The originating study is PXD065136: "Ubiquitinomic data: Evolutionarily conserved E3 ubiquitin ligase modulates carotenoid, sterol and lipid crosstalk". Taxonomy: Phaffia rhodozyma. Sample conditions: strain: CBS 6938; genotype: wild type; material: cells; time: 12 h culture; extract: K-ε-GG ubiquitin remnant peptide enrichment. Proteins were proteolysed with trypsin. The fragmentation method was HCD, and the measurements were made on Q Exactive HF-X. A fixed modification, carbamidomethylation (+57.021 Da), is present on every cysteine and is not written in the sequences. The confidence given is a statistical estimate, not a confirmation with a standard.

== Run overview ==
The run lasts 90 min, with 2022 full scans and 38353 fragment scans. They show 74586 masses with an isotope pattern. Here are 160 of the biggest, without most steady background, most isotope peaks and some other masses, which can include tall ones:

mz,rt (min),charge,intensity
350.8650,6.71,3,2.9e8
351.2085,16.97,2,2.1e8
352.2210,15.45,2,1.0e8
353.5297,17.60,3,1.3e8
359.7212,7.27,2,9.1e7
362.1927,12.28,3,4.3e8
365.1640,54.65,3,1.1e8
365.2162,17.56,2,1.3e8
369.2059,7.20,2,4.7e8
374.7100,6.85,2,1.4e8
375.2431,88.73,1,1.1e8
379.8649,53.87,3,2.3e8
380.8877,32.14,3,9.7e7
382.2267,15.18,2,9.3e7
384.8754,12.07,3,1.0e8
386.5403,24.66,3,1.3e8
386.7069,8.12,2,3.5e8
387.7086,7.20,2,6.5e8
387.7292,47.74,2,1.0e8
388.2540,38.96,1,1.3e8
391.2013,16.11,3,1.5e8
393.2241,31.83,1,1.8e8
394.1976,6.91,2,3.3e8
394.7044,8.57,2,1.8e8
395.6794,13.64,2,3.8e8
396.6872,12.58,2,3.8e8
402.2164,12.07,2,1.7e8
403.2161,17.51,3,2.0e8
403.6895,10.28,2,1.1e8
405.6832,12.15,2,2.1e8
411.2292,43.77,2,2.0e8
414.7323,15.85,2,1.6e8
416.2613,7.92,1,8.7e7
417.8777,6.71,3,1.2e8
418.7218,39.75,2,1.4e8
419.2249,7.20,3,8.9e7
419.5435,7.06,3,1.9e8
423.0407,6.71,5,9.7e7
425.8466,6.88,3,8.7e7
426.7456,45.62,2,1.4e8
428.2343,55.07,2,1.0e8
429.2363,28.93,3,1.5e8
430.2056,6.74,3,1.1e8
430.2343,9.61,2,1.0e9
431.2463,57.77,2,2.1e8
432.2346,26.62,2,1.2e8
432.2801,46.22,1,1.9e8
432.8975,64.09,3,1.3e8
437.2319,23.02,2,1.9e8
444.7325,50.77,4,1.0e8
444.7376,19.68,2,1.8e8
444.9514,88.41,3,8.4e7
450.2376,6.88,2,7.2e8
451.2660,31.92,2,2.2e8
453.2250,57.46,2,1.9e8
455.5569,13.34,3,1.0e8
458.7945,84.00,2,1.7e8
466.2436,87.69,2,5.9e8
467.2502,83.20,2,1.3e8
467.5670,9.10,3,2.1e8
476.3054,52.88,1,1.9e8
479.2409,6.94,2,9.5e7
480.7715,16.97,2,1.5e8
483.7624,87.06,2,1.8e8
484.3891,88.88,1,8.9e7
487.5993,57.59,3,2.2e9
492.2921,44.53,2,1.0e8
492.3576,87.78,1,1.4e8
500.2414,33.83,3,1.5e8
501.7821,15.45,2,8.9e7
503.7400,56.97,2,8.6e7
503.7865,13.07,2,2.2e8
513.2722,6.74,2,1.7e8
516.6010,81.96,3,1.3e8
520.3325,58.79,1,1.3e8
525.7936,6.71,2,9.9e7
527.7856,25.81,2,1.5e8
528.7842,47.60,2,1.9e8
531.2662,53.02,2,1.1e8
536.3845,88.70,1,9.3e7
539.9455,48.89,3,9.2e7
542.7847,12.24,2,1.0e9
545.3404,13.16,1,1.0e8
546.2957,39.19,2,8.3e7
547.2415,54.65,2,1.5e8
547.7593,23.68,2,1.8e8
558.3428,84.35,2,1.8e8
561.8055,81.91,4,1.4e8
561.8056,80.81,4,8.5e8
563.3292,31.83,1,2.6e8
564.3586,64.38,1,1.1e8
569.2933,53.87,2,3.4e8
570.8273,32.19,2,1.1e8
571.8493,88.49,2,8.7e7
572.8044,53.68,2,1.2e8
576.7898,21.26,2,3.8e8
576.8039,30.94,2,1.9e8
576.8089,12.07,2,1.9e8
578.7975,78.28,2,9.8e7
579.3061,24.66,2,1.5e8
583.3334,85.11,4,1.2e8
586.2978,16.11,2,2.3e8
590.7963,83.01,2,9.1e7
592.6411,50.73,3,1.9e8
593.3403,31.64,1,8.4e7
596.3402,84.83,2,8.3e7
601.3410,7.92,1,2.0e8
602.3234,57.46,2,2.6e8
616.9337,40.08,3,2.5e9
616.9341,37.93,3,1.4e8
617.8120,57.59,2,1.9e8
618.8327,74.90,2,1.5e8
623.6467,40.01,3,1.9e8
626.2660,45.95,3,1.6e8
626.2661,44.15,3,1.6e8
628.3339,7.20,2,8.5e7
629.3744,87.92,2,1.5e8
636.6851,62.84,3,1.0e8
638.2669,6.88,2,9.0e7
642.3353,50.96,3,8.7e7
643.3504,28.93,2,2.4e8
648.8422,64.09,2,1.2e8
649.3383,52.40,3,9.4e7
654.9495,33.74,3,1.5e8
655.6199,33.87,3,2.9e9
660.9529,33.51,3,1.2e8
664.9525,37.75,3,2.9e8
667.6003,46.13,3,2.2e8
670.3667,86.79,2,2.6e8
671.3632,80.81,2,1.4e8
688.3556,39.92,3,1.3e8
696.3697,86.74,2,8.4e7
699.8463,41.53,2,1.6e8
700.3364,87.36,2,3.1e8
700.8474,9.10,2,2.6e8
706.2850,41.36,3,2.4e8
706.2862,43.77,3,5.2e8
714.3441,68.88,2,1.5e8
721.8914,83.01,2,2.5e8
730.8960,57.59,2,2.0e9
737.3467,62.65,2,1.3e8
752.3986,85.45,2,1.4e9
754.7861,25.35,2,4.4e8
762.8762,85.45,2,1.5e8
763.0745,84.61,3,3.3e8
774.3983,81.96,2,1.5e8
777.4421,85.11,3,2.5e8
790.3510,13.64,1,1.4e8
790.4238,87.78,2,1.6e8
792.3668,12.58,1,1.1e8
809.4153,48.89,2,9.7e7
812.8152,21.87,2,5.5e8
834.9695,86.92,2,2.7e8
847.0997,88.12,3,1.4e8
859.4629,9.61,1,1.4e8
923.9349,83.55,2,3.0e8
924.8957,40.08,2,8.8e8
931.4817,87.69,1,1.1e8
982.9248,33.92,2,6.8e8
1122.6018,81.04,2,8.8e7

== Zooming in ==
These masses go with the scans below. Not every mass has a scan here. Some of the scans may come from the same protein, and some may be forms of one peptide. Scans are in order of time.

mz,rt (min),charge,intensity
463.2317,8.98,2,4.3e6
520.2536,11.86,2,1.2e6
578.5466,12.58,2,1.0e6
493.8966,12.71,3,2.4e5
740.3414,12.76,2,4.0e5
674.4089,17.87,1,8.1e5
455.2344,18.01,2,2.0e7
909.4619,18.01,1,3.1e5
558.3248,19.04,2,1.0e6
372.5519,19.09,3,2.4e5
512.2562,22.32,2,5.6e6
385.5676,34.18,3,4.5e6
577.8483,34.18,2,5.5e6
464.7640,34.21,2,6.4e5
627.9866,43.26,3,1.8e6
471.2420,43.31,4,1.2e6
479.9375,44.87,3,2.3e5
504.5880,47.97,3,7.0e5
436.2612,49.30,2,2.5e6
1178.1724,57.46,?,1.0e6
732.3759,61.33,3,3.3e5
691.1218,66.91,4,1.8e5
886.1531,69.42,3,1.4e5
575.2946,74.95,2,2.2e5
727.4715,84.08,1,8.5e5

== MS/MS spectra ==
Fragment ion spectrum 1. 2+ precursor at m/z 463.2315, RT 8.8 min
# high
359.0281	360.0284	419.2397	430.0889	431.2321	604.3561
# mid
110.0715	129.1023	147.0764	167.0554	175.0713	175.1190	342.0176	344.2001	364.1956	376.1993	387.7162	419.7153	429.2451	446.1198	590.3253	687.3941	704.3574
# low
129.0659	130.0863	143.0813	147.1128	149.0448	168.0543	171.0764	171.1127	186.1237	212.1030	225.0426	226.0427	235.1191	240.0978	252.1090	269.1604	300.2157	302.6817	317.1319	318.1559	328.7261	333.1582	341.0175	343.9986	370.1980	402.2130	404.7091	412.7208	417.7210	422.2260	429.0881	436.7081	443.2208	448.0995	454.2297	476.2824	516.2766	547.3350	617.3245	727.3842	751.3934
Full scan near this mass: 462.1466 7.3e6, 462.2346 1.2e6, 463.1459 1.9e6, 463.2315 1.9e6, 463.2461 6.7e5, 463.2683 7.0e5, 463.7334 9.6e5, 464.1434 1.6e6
Interpreted peaks:
* 175.12 = y1
* 419.24 = y3
* 547.34 = y4
* 604.36 = y5
* 302.68 = y5²⁺
* 751.39 = y6
* 376.20 = y6²⁺
* 419.72 = y7²⁺
* 175.07 = b2
* 402.21 = y3-NH3
* 687.39 = y6-CH4SO
* 344.20 = y6-CH4SO²⁺
* 387.72 = y7-CH4SO²⁺
* 147.08 = a2
* 431.23 = p-CH4SO²⁺
* 454.23 = p-H2O²⁺
* 333.16 = internal M(ox)GK
Leading candidate: SSM(ox)GKPFR
Certainty: very high, 99%

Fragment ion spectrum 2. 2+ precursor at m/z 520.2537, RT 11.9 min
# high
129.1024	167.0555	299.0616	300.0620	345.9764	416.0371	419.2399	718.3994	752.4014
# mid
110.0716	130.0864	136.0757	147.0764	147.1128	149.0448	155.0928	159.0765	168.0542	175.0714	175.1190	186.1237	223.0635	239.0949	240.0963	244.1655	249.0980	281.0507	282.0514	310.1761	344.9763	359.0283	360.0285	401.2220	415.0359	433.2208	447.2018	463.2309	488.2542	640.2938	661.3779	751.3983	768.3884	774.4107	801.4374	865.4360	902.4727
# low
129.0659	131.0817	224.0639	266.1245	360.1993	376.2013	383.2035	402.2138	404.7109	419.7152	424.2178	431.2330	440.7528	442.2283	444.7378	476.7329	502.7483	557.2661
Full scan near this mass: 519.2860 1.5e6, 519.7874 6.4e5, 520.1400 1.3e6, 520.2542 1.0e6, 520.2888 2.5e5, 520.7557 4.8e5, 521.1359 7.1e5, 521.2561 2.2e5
Against scan 1, this peptide measures about 114.04 Da heavier. The peaks in common include that scan's b2, y1 and y3. Shifted by that mass, divided by the ion's charge: that scan's y4 to 661.38, y5 to 718.40, y6 to 865.44, y6²⁺ to 433.22, y7²⁺ to 476.73.
Interpreted peaks:
* 175.12 = y1
* 419.24 = y3
* 661.38 = y4
* 718.40 = y5
* 865.44 = y6
* 433.22 = y6²⁺
* 476.73 = y7²⁺
* 175.07 = b2
* 402.21 = y3-NH3
* 801.44 = y6-CH4SO
* 401.22 = y6-CH4SO²⁺
* 444.74 = y7-CH4SO²⁺
* 557.27 = b5-CH4SO
* 147.08 = a2
* 488.25 = p-CH4SO²⁺
Leading candidate: SSM(ox)GK(gg)PFR
Certainty: very high, 99%

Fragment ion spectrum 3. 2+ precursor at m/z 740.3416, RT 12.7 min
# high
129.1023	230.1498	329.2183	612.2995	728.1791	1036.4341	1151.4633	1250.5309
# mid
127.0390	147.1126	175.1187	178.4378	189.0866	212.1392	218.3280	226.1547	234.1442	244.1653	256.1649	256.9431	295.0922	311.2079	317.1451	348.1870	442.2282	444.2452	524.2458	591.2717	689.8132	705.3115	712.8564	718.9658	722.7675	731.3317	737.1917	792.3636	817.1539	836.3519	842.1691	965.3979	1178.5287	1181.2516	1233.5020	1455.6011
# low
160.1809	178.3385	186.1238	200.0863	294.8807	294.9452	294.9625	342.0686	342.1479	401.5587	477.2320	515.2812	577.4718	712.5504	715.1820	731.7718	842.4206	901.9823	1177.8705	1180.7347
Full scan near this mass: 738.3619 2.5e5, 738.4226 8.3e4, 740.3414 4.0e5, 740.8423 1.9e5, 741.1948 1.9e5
Interpreted peaks:
* 147.11 = y1
* 234.14 = y2
* 348.19 = y3
* 477.23 = y4
* 591.27 = y5
* 705.31 = y6
* 836.35 = y7
* 965.40 = y8
* 1036.43 = y9
* 1151.46 = y10
* 1250.53 = y11
* 689.81 = y12²⁺
* 230.15 = b2
* 329.22 = b3
* 444.25 = b4
* 515.28 = b5
* 129.10 = y1-H2O
* 1233.50 = y11-NH3
* 212.14 = b2-H2O
* 311.21 = b3-H2O
* 731.33 = p-H2O²⁺
Leading candidate: TKVDAEMNNENSK
Certainty: very high, 99%

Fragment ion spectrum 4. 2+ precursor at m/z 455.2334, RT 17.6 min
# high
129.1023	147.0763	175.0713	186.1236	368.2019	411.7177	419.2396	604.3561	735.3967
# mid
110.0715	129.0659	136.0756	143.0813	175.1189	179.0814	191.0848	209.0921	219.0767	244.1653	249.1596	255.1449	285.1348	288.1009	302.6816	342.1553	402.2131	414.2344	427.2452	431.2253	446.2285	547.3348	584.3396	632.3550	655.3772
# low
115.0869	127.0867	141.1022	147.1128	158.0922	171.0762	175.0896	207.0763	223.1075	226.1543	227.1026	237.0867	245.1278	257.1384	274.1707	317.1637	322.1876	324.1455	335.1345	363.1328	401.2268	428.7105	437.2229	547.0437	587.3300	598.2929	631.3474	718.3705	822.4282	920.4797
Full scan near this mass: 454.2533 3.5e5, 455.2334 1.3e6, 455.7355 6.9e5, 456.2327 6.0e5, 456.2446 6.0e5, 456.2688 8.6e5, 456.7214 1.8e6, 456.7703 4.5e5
Relative to scan 1, this peptide measures about 16.00 Da lighter. Recurring here: that scan's b2, y1, y3, y4, y5 and y5²⁺. Moved by the same mass, divided by the ion's charge: that scan's y6 to 735.40, y6²⁺ to 368.20, y7²⁺ to 411.72.
Interpreted peaks:
* 175.12 = y1
* 322.19 = y2
* 419.24 = y3
* 547.33 = y4
* 274.17 = y4²⁺
* 604.36 = y5
* 302.68 = y5²⁺
* 735.40 = y6
* 368.20 = y6²⁺
* 822.43 = y7
* 411.72 = y7²⁺
* 175.07 = b2
* 363.13 = b4
* 158.09 = y1-NH3
* 401.23 = y3-H2O
* 402.21 = y3-NH3
* 587.33 = y5-NH3
* 718.37 = y6-NH3
* 288.10 = b3-H2O
* 147.08 = a2
* 446.23 = p-H2O²⁺
* 186.12 = internal GK
* 226.15 = internal KP
* 245.13 = internal PF
* 317.16 = internal MGK
Leading candidate: SSMGKPFR
Certainty: very high, 99%

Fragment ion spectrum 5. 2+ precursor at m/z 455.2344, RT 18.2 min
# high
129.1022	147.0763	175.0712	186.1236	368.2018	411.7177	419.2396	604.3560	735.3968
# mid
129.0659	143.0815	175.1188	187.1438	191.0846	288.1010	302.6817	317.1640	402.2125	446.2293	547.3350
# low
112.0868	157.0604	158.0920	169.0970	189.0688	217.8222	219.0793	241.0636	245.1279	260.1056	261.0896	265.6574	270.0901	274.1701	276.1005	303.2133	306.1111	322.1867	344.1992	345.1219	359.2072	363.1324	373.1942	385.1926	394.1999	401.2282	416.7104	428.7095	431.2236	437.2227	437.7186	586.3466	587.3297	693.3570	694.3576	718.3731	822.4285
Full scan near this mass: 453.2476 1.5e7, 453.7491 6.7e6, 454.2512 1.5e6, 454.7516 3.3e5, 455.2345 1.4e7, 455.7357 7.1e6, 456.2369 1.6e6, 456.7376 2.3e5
The same precursor as scan 4. Shared peaks include scan 4's y4, y4²⁺, y5, y5²⁺, y6, y6²⁺, y7 and y7²⁺.
Interpreted peaks:
* 175.12 = y1
* 322.19 = y2
* 419.24 = y3
* 547.34 = y4
* 274.17 = y4²⁺
* 604.36 = y5
* 302.68 = y5²⁺
* 735.40 = y6
* 368.20 = y6²⁺
* 822.43 = y7
* 411.72 = y7²⁺
* 175.07 = b2
* 306.11 = b3
* 363.13 = b4
* 158.09 = y1-NH3
* 401.23 = y3-H2O
* 402.21 = y3-NH3
* 265.66 = y4-NH3²⁺
* 587.33 = y5-NH3
* 718.37 = y6-NH3
* 157.06 = b2-H2O
* 288.10 = b3-H2O
* 345.12 = b4-H2O
* 147.08 = a2
* 446.23 = p-H2O²⁺
* 186.12 = internal GK
* 189.07 = internal MG
* 191.08 = internal SM-CO
* 219.08 = internal SM
* 245.13 = internal PF
* 276.10 = internal SMG
* 317.16 = internal MGK
* 112.09 = immonium R-NH3
Leading candidate: SSMGKPFR
Certainty: very high, 99%

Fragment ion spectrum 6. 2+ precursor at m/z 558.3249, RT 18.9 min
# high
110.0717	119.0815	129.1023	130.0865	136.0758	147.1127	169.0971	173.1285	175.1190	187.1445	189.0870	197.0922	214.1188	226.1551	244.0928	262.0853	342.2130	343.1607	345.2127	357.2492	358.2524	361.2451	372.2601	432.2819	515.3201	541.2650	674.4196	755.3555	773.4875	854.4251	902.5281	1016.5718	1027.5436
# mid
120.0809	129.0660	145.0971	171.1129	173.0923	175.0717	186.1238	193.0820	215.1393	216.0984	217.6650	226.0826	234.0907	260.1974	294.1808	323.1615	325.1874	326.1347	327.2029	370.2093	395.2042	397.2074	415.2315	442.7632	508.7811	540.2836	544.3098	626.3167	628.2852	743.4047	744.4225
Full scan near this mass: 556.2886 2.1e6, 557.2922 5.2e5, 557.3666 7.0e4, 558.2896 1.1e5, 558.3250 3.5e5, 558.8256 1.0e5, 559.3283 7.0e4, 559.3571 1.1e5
Interpreted peaks:
* 147.11 = y1
* 260.20 = y2
* 361.25 = y3
* 432.28 = y4
* 674.42 = y5
* 773.49 = y6
* 902.53 = y7
* 1016.57 = y8
* 214.12 = b2
* 343.16 = b3
* 129.10 = y1-H2O
* 130.09 = y1-NH3
* 442.76 = y7-H2O²⁺
* 197.09 = b2-NH3
* 326.13 = b3-NH3
* 186.12 = a2
* 415.23 = internal K(gg)AT
Leading candidate: VNEVK(gg)ATIK
Certainty: very high, 99%

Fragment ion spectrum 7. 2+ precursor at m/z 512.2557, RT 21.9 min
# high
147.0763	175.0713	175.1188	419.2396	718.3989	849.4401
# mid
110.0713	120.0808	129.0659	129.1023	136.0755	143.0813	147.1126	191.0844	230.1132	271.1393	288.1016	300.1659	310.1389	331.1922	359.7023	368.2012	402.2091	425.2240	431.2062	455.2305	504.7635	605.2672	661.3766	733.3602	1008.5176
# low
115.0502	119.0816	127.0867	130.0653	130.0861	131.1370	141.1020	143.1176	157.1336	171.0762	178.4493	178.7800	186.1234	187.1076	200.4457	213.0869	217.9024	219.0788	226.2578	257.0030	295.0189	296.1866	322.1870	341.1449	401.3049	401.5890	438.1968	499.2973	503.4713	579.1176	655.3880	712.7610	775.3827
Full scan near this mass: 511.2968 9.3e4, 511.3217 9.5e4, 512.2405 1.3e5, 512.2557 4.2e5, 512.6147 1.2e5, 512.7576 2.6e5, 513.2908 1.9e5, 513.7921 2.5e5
Relative to scan 2, the neutral mass is about 16.00 Da lighter. Shared peaks include scan 2's b2, y1, y3, y4 and y5. Moved by the same mass, divided by the ion's charge: scan 2's y6 to 849.44, y6²⁺ to 425.22.
Interpreted peaks:
* 175.12 = y1
* 322.19 = y2
* 419.24 = y3
* 661.38 = y4
* 331.19 = y4²⁺
* 718.40 = y5
* 359.70 = y5²⁺
* 849.44 = y6
* 425.22 = y6²⁺
* 175.07 = b2
* 605.27 = b5
* 402.21 = y3-NH3
* 288.10 = b3-H2O
* 147.08 = a2
* 191.08 = internal SM-CO
* 219.08 = internal SM
* 300.17 = internal GK(gg)
* 431.21 = internal MGK(gg)
* 120.08 = immonium F
Leading candidate: SSMGK(gg)PFR
Certainty: very high, 99%

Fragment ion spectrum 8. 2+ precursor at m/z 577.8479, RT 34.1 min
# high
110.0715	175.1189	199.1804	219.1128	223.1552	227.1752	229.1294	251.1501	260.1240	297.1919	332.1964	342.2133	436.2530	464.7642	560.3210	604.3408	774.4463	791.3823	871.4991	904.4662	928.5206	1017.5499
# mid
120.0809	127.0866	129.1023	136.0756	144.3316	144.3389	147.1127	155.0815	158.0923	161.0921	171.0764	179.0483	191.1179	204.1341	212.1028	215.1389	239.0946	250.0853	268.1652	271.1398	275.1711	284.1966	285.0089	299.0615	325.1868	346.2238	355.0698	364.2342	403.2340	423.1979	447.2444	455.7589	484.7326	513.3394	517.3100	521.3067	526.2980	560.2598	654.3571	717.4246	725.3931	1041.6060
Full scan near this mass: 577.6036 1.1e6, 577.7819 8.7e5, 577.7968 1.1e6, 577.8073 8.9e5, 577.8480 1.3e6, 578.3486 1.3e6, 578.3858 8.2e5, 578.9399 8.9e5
Interpreted peaks:
* 147.11 = y1
* 204.13 = y2
* 275.17 = y3
* 517.31 = y4
* 604.34 = y5
* 717.42 = y6
* 774.45 = y7
* 871.50 = y8
* 436.25 = y8²⁺
* 928.52 = y9
* 464.76 = y9²⁺
* 1041.61 = y10
* 521.31 = y10²⁺
* 227.18 = b2
* 284.20 = b3
* 129.10 = y1-H2O
* 455.76 = y9-H2O²⁺
* 199.18 = a2
* 127.09 = internal GP-CO
* 155.08 = internal GP
* 212.10 = internal GPG
* 268.17 = internal LGP
* 325.19 = internal LGPG
Leading candidate: LLGPGLSK(gg)AGK
Certainty: very high, 99%
Looks chimeric with: HLITLNQCR [z=2] - y1 175.12, b2 251.15, b3 364.23, y6 791.38, y7 904.47, y8 1017.55

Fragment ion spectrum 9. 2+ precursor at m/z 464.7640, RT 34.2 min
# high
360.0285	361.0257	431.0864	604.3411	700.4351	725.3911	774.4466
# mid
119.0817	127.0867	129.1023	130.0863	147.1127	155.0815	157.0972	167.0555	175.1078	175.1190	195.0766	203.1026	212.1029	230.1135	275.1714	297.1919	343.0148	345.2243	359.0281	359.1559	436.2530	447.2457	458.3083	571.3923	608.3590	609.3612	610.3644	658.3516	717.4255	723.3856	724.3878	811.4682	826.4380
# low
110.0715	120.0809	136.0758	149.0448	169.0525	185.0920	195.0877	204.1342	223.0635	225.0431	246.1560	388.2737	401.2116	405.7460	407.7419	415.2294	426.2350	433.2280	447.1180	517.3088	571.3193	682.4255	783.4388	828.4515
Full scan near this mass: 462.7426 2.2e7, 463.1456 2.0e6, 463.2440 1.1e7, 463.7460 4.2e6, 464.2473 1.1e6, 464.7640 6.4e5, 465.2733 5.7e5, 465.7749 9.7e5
Compared with scan 8, this peptide measures about 226.17 Da lighter. Recurring here: that scan's y1, y2, y3, y4, y5, y6, y7 and y8²⁺.
Interpreted peaks:
* 147.11 = y1
* 204.13 = y2
* 275.17 = y3
* 517.31 = y4
* 604.34 = y5
* 717.43 = y6
* 774.45 = y7
* 436.25 = y8²⁺
* 155.08 = b2
* 212.10 = b3
* 725.39 = b7
* 129.10 = y1-H2O
* 130.09 = y1-NH3
* 127.09 = a2
* 401.21 = internal SK(gg)A
Leading candidate: GPGLSK(gg)AGK
Certainty: very high, 99%

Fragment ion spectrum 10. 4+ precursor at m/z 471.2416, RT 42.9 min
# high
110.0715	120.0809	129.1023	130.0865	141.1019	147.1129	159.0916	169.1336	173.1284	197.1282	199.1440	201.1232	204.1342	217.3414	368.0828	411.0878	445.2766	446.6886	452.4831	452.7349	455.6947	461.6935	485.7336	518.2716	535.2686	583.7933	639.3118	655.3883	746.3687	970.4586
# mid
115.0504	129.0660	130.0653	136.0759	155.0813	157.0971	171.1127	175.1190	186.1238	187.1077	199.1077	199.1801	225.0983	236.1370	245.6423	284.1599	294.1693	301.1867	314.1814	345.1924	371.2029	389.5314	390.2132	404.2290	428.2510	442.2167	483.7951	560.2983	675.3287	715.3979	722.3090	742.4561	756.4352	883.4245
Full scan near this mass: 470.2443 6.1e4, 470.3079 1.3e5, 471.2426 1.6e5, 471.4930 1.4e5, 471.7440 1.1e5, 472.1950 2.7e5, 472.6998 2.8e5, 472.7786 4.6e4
Interpreted peaks:
* 147.11 = y1
* 204.13 = y2
* 445.28 = y4
* 560.30 = y5
* 675.33 = y6
* 746.37 = y7
* 883.42 = y8
* 442.22 = y8²⁺
* 970.46 = y9
* 485.73 = y9²⁺
* 535.27 = y10²⁺
* 583.79 = y11²⁺
* 389.53 = y11³⁺
* 129.07 = b2
* 371.20 = b3
* 518.27 = b4
* 129.10 = y1-H2O
* 130.09 = y1-NH3
* 186.12 = y2-H2O
* 187.11 = y2-NH3
* 314.18 = y3-H2O
* 428.25 = y4-NH3
* 284.16 = internal PVS
* 110.07 = immonium H
* 120.08 = immonium F
Leading candidate: AGK(gg)FPTPVSHADDLQGK
Certainty: very high, 99%

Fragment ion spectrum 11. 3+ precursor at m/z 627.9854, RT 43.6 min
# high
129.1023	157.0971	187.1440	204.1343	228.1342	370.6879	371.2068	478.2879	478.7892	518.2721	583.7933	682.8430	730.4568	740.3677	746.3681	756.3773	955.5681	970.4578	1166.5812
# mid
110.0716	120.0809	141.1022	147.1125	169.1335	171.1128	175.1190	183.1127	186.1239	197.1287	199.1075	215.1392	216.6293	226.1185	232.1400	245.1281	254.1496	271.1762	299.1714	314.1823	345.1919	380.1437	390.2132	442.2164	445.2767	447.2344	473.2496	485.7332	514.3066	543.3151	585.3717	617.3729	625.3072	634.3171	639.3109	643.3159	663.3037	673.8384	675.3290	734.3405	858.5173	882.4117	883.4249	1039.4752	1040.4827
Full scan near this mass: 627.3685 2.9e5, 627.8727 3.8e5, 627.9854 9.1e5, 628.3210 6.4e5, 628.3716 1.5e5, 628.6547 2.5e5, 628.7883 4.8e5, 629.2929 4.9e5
The same neutral mass as scan 10, at another charge. The peaks in common include scan 10's y4, y6, y7, y8, y8²⁺, y9, y9²⁺ and y11²⁺.
Interpreted peaks:
* 147.11 = y1
* 204.13 = y2
* 445.28 = y4
* 675.33 = y6
* 746.37 = y7
* 883.42 = y8
* 442.22 = y8²⁺
* 970.46 = y9
* 485.73 = y9²⁺
* 1166.58 = y11
* 583.79 = y11²⁺
* 634.32 = y12²⁺
* 682.84 = y13²⁺
* 756.38 = y14²⁺
* 371.21 = b3
* 518.27 = b4
* 129.10 = y1-H2O
* 186.12 = y2-H2O
* 314.18 = y3-H2O
* 625.31 = y12-H2O²⁺
* 673.84 = y13-H2O²⁺
* 299.17 = internal LQG
* 447.23 = internal GK(gg)F
* 110.07 = immonium H
* 120.08 = immonium F
Leading candidate: AGK(gg)FPTPVSHADDLQGK
Certainty: very high, 99%

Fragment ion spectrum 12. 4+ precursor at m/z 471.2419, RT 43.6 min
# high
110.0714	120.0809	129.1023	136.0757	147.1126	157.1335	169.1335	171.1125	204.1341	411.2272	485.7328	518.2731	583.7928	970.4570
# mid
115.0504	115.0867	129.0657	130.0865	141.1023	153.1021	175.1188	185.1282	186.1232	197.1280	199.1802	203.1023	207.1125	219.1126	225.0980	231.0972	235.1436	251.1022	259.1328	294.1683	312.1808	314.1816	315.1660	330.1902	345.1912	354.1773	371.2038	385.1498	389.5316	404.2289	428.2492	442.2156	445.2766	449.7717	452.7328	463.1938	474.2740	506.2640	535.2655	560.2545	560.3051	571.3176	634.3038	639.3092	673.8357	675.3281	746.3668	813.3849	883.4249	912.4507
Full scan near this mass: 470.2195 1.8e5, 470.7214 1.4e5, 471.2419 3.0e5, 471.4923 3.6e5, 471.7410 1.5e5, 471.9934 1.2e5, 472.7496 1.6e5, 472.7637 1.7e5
The same precursor as scan 10. Recurring here: scan 10's y7, y8, y8²⁺, y9, y9²⁺, y10²⁺, y11²⁺ and y11³⁺.
Interpreted peaks:
* 147.11 = y1
* 204.13 = y2
* 445.28 = y4
* 560.31 = y5
* 675.33 = y6
* 746.37 = y7
* 883.42 = y8
* 442.22 = y8²⁺
* 970.46 = y9
* 485.73 = y9²⁺
* 535.27 = y10²⁺
* 583.79 = y11²⁺
* 389.53 = y11³⁺
* 129.07 = b2
* 371.20 = b3
* 518.27 = b4
* 129.10 = y1-H2O
* 130.09 = y1-NH3
* 186.12 = y2-H2O
* 314.18 = y3-H2O
* 315.17 = y3-NH3
* 428.25 = y4-NH3
* 673.84 = y13-H2O²⁺
* 354.18 = b3-NH3
* 169.13 = internal PV-CO
* 197.13 = internal PV
* 225.10 = internal SH
* 110.07 = immonium H
* 120.08 = immonium F
Leading candidate: AGK(gg)FPTPVSHADDLQGK
Certainty: very high, 99%

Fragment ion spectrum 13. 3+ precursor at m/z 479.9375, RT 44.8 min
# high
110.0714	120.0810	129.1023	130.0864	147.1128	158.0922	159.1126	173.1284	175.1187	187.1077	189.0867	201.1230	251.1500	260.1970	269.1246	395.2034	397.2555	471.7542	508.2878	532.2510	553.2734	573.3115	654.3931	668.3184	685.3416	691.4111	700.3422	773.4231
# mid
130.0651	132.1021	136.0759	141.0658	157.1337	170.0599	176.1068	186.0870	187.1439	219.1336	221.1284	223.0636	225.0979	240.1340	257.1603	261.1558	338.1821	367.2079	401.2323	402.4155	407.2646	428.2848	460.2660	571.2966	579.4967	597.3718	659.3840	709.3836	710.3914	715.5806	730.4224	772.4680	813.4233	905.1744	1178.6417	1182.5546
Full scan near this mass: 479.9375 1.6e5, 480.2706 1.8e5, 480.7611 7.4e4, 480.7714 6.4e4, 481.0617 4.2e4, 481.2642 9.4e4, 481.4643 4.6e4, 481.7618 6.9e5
Interpreted peaks:
* 147.11 = y1
* 260.20 = y2
* 397.26 = y3
* 597.37 = y5
* 654.39 = y6
* 257.16 = b2
* 571.30 = b4
* 685.34 = b5
* 129.10 = y1-H2O
* 130.09 = y1-NH3
* 240.13 = b2-NH3
* 120.08 = b2-H2O²⁺
* 668.32 = b5-NH3
* 338.18 = internal SLH
* 395.20 = internal GSLH
* 110.07 = immonium H
Leading candidate: KQWQNVGSLHIK
Certainty: very high, 99%

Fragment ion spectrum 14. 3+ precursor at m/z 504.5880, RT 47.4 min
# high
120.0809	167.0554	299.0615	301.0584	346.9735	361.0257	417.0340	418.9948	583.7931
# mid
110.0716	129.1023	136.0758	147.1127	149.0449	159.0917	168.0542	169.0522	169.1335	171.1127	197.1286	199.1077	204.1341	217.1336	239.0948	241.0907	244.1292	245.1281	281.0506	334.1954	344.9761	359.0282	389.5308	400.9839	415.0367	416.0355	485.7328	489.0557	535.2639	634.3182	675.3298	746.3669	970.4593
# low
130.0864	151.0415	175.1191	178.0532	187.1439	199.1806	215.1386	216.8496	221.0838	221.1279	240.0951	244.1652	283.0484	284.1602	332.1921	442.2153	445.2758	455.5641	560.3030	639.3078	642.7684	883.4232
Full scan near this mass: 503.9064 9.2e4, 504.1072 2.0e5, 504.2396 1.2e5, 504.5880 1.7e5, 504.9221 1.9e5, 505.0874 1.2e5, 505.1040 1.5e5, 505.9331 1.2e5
Compared with scan 11, the neutral mass is about 370.19 Da lighter. The peaks in common include scan 11's y6, y7, y8, y8²⁺, y9, y9²⁺, y11²⁺ and y12²⁺.
Interpreted peaks:
* 147.11 = y1
* 204.13 = y2
* 332.19 = y3
* 445.28 = y4
* 560.30 = y5
* 675.33 = y6
* 746.37 = y7
* 883.42 = y8
* 442.22 = y8²⁺
* 970.46 = y9
* 485.73 = y9²⁺
* 535.26 = y10²⁺
* 583.79 = y11²⁺
* 389.53 = y11³⁺
* 634.32 = y12²⁺
* 455.56 = y13³⁺
* 245.13 = b2
* 129.10 = y1-H2O
* 130.09 = y1-NH3
* 217.13 = a2
* 284.16 = internal PVS
* 110.07 = immonium H
* 120.08 = immonium F
Leading candidate: FPTPVSHADDLQGK
Certainty: very high, 99%

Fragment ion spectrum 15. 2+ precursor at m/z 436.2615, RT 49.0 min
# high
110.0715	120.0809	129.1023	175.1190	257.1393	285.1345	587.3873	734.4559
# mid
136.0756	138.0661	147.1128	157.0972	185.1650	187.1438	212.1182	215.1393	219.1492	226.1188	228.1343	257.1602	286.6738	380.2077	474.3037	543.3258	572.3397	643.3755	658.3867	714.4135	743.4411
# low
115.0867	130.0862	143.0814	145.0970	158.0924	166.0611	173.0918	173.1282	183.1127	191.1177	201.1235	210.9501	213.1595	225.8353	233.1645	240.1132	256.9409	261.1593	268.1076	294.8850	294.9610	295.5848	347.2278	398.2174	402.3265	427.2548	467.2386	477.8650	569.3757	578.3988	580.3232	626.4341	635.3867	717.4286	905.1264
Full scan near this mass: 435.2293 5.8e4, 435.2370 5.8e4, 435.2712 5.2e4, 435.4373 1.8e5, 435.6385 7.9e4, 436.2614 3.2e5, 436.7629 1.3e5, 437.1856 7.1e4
Interpreted peaks:
* 175.12 = y1
* 474.30 = y4
* 587.39 = y5
* 734.46 = y6
* 285.13 = b2
* 398.22 = b3
* 158.09 = y1-NH3
* 257.16 = y2-NH3
* 569.38 = y5-H2O
* 717.43 = y6-NH3
* 380.21 = b3-H2O
* 467.24 = b4-H2O
* 580.32 = b5-H2O
* 257.14 = a2
* 427.25 = p-H2O²⁺
* 173.13 = internal LS-CO
* 183.11 = internal LS-H2O
* 185.17 = internal IV-CO
* 201.12 = internal LS
* 213.16 = internal IV
* 233.16 = internal FL-CO
* 261.16 = internal FL
* 110.07 = immonium H
* 120.08 = immonium F
Leading candidate: HFLSIVR
Certainty: very high, 99%

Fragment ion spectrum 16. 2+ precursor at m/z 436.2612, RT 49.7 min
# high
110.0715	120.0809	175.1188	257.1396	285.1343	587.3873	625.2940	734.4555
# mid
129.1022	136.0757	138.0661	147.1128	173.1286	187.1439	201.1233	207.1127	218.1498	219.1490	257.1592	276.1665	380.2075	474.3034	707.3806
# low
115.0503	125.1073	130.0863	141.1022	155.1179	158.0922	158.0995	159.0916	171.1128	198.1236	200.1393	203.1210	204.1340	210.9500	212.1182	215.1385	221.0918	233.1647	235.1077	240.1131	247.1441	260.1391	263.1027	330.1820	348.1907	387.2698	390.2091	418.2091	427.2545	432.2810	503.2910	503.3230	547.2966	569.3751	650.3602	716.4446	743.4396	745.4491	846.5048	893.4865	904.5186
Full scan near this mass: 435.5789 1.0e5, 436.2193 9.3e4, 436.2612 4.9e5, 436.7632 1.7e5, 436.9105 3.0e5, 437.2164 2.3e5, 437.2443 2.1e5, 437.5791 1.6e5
Same precursor as scan 15. The peaks in common include that scan's b2, y1, y4, y5 and y6.
Interpreted peaks:
* 175.12 = y1
* 387.27 = y3
* 474.30 = y4
* 587.39 = y5
* 734.46 = y6
* 285.13 = b2
* 158.09 = y1-NH3
* 257.16 = y2-NH3
* 569.38 = y5-H2O
* 716.44 = y6-H2O
* 380.21 = b3-H2O
* 257.14 = a2
* 427.25 = p-H2O²⁺
* 173.13 = internal LS-CO
* 201.12 = internal LS
* 330.18 = internal FLS-H2O
* 348.19 = internal FLS
* 110.07 = immonium H
* 120.08 = immonium F
Leading candidate: HFLSIVR
Certainty: very high, 99%
Looks chimeric with: YGFLQSR [z=2] - b2 221.09, y3 390.21, y4 503.29, y5 650.36, y6 707.38

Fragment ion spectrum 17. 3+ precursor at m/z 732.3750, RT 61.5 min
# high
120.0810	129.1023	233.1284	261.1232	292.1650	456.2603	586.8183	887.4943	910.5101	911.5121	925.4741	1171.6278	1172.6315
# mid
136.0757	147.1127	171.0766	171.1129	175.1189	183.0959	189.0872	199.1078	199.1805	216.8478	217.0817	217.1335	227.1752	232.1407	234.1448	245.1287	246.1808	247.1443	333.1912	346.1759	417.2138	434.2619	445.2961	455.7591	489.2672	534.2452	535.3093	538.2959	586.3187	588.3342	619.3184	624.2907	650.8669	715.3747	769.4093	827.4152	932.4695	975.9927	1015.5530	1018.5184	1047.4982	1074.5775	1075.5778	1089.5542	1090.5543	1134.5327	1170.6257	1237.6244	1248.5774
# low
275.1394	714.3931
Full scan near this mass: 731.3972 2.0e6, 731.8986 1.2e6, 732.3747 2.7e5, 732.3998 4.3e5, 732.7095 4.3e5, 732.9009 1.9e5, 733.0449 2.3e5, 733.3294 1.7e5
Compared with scan 14, this peptide measures about 683.36 Da heavier. Shared peaks include that scan's b2 and y1. Shifted by that mass, divided by the ion's charge: scan 14's y2 to 887.49 (y7 here), y3 to 1015.55 (y8 here), y9²⁺ to 827.42 (y14²⁺ here), y11²⁺ to 925.47 (y16²⁺ here), y12²⁺ to 975.99 (y17²⁺ here).
Interpreted peaks:
* 147.11 = y1
* 246.18 = y2
* 489.27 = y4
* 588.33 = y5
* 887.49 = y7
* 1015.55 = y8
* 715.37 = y12²⁺
* 827.42 = y14²⁺
* 925.47 = y16²⁺
* 975.99 = y17²⁺
* 245.13 = b2
* 346.18 = b3
* 534.25 = b10²⁺
* 129.10 = y1-H2O
* 217.13 = a2
* 619.32 = internal PTPVSH
* 120.08 = immonium F
Leading candidate: FPTPVSHADDLQGK(gg)VNEVK
Certainty: very high, 99%
Looks chimeric with: TDGGSDYSFTSLSK [z=2] - b2 217.08, y2 234.14, y4 434.26, y5 535.31, y7 769.41, y8 932.47, y9 1047.50, y10 1134.53, y12 1248.58

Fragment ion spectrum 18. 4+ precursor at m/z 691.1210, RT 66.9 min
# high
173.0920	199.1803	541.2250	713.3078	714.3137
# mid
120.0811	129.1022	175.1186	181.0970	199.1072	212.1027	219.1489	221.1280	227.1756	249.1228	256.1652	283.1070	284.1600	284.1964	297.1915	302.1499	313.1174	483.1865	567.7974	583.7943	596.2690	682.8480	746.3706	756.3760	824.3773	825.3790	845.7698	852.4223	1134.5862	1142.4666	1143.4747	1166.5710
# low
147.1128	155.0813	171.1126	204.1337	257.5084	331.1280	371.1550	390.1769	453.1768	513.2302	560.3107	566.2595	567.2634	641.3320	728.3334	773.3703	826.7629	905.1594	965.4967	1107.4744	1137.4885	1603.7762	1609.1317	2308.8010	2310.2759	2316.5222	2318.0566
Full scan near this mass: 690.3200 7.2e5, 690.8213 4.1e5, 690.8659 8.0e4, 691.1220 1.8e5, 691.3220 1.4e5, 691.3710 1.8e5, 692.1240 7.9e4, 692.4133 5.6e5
Interpreted peaks:
* 147.11 = y1
* 204.13 = y2
* 560.31 = y5
* 746.37 = y7
* 1166.57 = y11
* 583.79 = y11²⁺
* 682.85 = y13²⁺
* 756.38 = y14²⁺
* 826.76 = y22³⁺
* 845.77 = y23³⁺
* 227.18 = b2
* 284.20 = b3
* 129.10 = y1-H2O
* 199.18 = a2
* 212.10 = internal GPG
* 284.16 = internal PVS
* 120.08 = immonium F
Leading candidate: LLGPGLSK(gg)AGK(gg)FPTPVSHADDLQGK
Certainty: very low, 30%

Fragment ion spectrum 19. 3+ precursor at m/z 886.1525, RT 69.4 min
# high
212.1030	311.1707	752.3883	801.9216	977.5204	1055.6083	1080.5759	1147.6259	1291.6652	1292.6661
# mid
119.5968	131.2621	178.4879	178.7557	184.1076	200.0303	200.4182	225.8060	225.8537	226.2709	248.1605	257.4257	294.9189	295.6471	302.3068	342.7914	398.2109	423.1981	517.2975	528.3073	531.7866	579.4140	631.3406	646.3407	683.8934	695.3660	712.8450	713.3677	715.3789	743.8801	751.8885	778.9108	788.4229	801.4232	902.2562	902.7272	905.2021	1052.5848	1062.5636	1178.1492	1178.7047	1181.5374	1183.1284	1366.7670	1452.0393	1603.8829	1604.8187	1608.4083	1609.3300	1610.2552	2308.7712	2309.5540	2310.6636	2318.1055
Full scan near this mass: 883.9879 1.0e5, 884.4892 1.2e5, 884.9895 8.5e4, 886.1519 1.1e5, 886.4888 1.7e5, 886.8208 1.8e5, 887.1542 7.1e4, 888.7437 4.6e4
Interpreted peaks:
* 248.16 = y2
* 517.30 = y5
* 631.34 = y6
* 1055.61 = y10
* 528.31 = y10²⁺
* 1080.58 = b10
* 1291.67 = b12
* 646.34 = b12²⁺
* 751.89 = b14²⁺
* 801.42 = b15²⁺
* 1062.56 = b10-H2O
* 531.79 = b10-H2O²⁺
* 1052.58 = a10
* 311.17 = internal PNV
* 423.20 = internal PNPN
* 801.92 = b15²⁺ M+1
* 1292.67 = b12 M+1
Leading candidate: HIRPSSTLSTPNPNVPTILNPATTK
Certainty: high, 90%

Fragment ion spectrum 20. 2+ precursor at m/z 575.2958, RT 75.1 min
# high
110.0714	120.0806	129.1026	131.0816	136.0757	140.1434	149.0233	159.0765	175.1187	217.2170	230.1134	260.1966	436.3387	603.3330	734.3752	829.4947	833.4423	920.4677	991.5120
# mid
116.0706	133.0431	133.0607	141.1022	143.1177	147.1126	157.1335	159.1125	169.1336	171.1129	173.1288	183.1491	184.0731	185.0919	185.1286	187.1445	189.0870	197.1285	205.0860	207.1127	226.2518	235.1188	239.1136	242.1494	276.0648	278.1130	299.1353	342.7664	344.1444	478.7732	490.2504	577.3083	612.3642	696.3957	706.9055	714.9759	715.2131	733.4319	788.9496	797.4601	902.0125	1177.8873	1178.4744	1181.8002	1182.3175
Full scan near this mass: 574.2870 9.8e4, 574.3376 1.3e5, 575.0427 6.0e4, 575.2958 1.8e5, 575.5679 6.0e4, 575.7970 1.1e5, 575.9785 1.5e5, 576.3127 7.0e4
Interpreted peaks:
* 147.11 = y1
* 260.20 = y2
* 490.25 = y4
* 603.33 = y5
* 734.38 = y6
* 833.44 = y7
* 920.47 = y8
* 991.51 = y9
* 159.08 = b2
* 230.11 = b3
* 129.10 = y1-H2O
* 299.14 = b4-H2O
* 131.08 = a2
* 344.14 = internal IDD
Leading candidate: SAASVMIDDLK
Certainty: very high, 99%

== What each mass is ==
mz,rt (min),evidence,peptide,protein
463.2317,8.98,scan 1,SSM(ox)GKPFR,Ribosomal protein (A0A0F7SE76)
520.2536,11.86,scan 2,SSM(ox)GK(gg)PFR,Ribosomal protein (A0A0F7SE76)
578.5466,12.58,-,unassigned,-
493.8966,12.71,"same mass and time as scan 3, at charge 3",TKVDAEMNNENSK,Uncharacterized protein (A0A0F7SSD5)
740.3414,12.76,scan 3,TKVDAEMNNENSK,Uncharacterized protein (A0A0F7SSD5)
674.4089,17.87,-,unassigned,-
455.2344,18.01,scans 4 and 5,SSMGKPFR,Ribosomal protein (A0A0F7SE76)
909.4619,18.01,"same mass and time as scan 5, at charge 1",SSMGKPFR,Ribosomal protein (A0A0F7SE76)
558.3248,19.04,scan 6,VNEVK(gg)ATIK,Ribosomal protein (A0A0F7SE76)
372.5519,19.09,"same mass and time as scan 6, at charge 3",VNEVK(gg)ATIK,Ribosomal protein (A0A0F7SE76)
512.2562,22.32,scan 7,SSMGK(gg)PFR,Ribosomal protein (A0A0F7SE76)
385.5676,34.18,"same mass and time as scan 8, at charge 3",LLGPGLSK(gg)AGK,Ribosomal protein (A0A0F7SE76)
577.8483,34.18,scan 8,LLGPGLSK(gg)AGK,Ribosomal protein (A0A0F7SE76)
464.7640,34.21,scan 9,GPGLSK(gg)AGK,Ribosomal protein (A0A0F7SE76)
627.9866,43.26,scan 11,AGK(gg)FPTPVSHADDLQGK,Ribosomal protein (A0A0F7SE76)
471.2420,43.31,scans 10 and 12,AGK(gg)FPTPVSHADDLQGK,Ribosomal protein (A0A0F7SE76)
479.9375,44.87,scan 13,KQWQNVGSLHIK,Ribosomal protein (A0A0F7SE76)
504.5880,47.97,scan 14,FPTPVSHADDLQGK,Ribosomal protein (A0A0F7SE76)
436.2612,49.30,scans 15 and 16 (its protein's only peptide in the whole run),HFLSIVR,"Transcription initiation factor TFIID, subunit BDF1 and related bromodomain proteins (A0A0F7SUG7) (rests on one peptide)"
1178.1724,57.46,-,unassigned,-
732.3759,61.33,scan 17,FPTPVSHADDLQGK(gg)VNEVK,Ribosomal protein (A0A0F7SE76)
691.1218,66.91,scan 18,LLGPGLSK(gg)AGK(gg)FPTPVSHADDLQGK (only a guess),"Ribosomal protein (A0A0F7SE76), if the peptide is right"
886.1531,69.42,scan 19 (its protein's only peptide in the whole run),HIRPSSTLSTPNPNVPTILNPATTK,Chromatin modification-related protein (A0A0F7SHH3) (rests on one peptide)
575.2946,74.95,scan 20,SAASVMIDDLK,Uncharacterized protein (A0A0F7SSD5)
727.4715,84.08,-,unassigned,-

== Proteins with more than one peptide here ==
- Scans 1, 2, 4, 5, 6, 7, 8, 9, 10, 11, 12, 13, 14 and 17: 8 peptides of Ribosomal protein (A0A0F7SE76, Phaffia rhodozyma). These scans cover residues 125-158 and 198-217 of its 219 residues. Scan 18 may belong here too.
- Scans 3 and 20: 2 peptides of Uncharacterized protein (A0A0F7SSD5, Phaffia rhodozyma). These scans cover residues 60-72 and 128-138 of its 289 residues.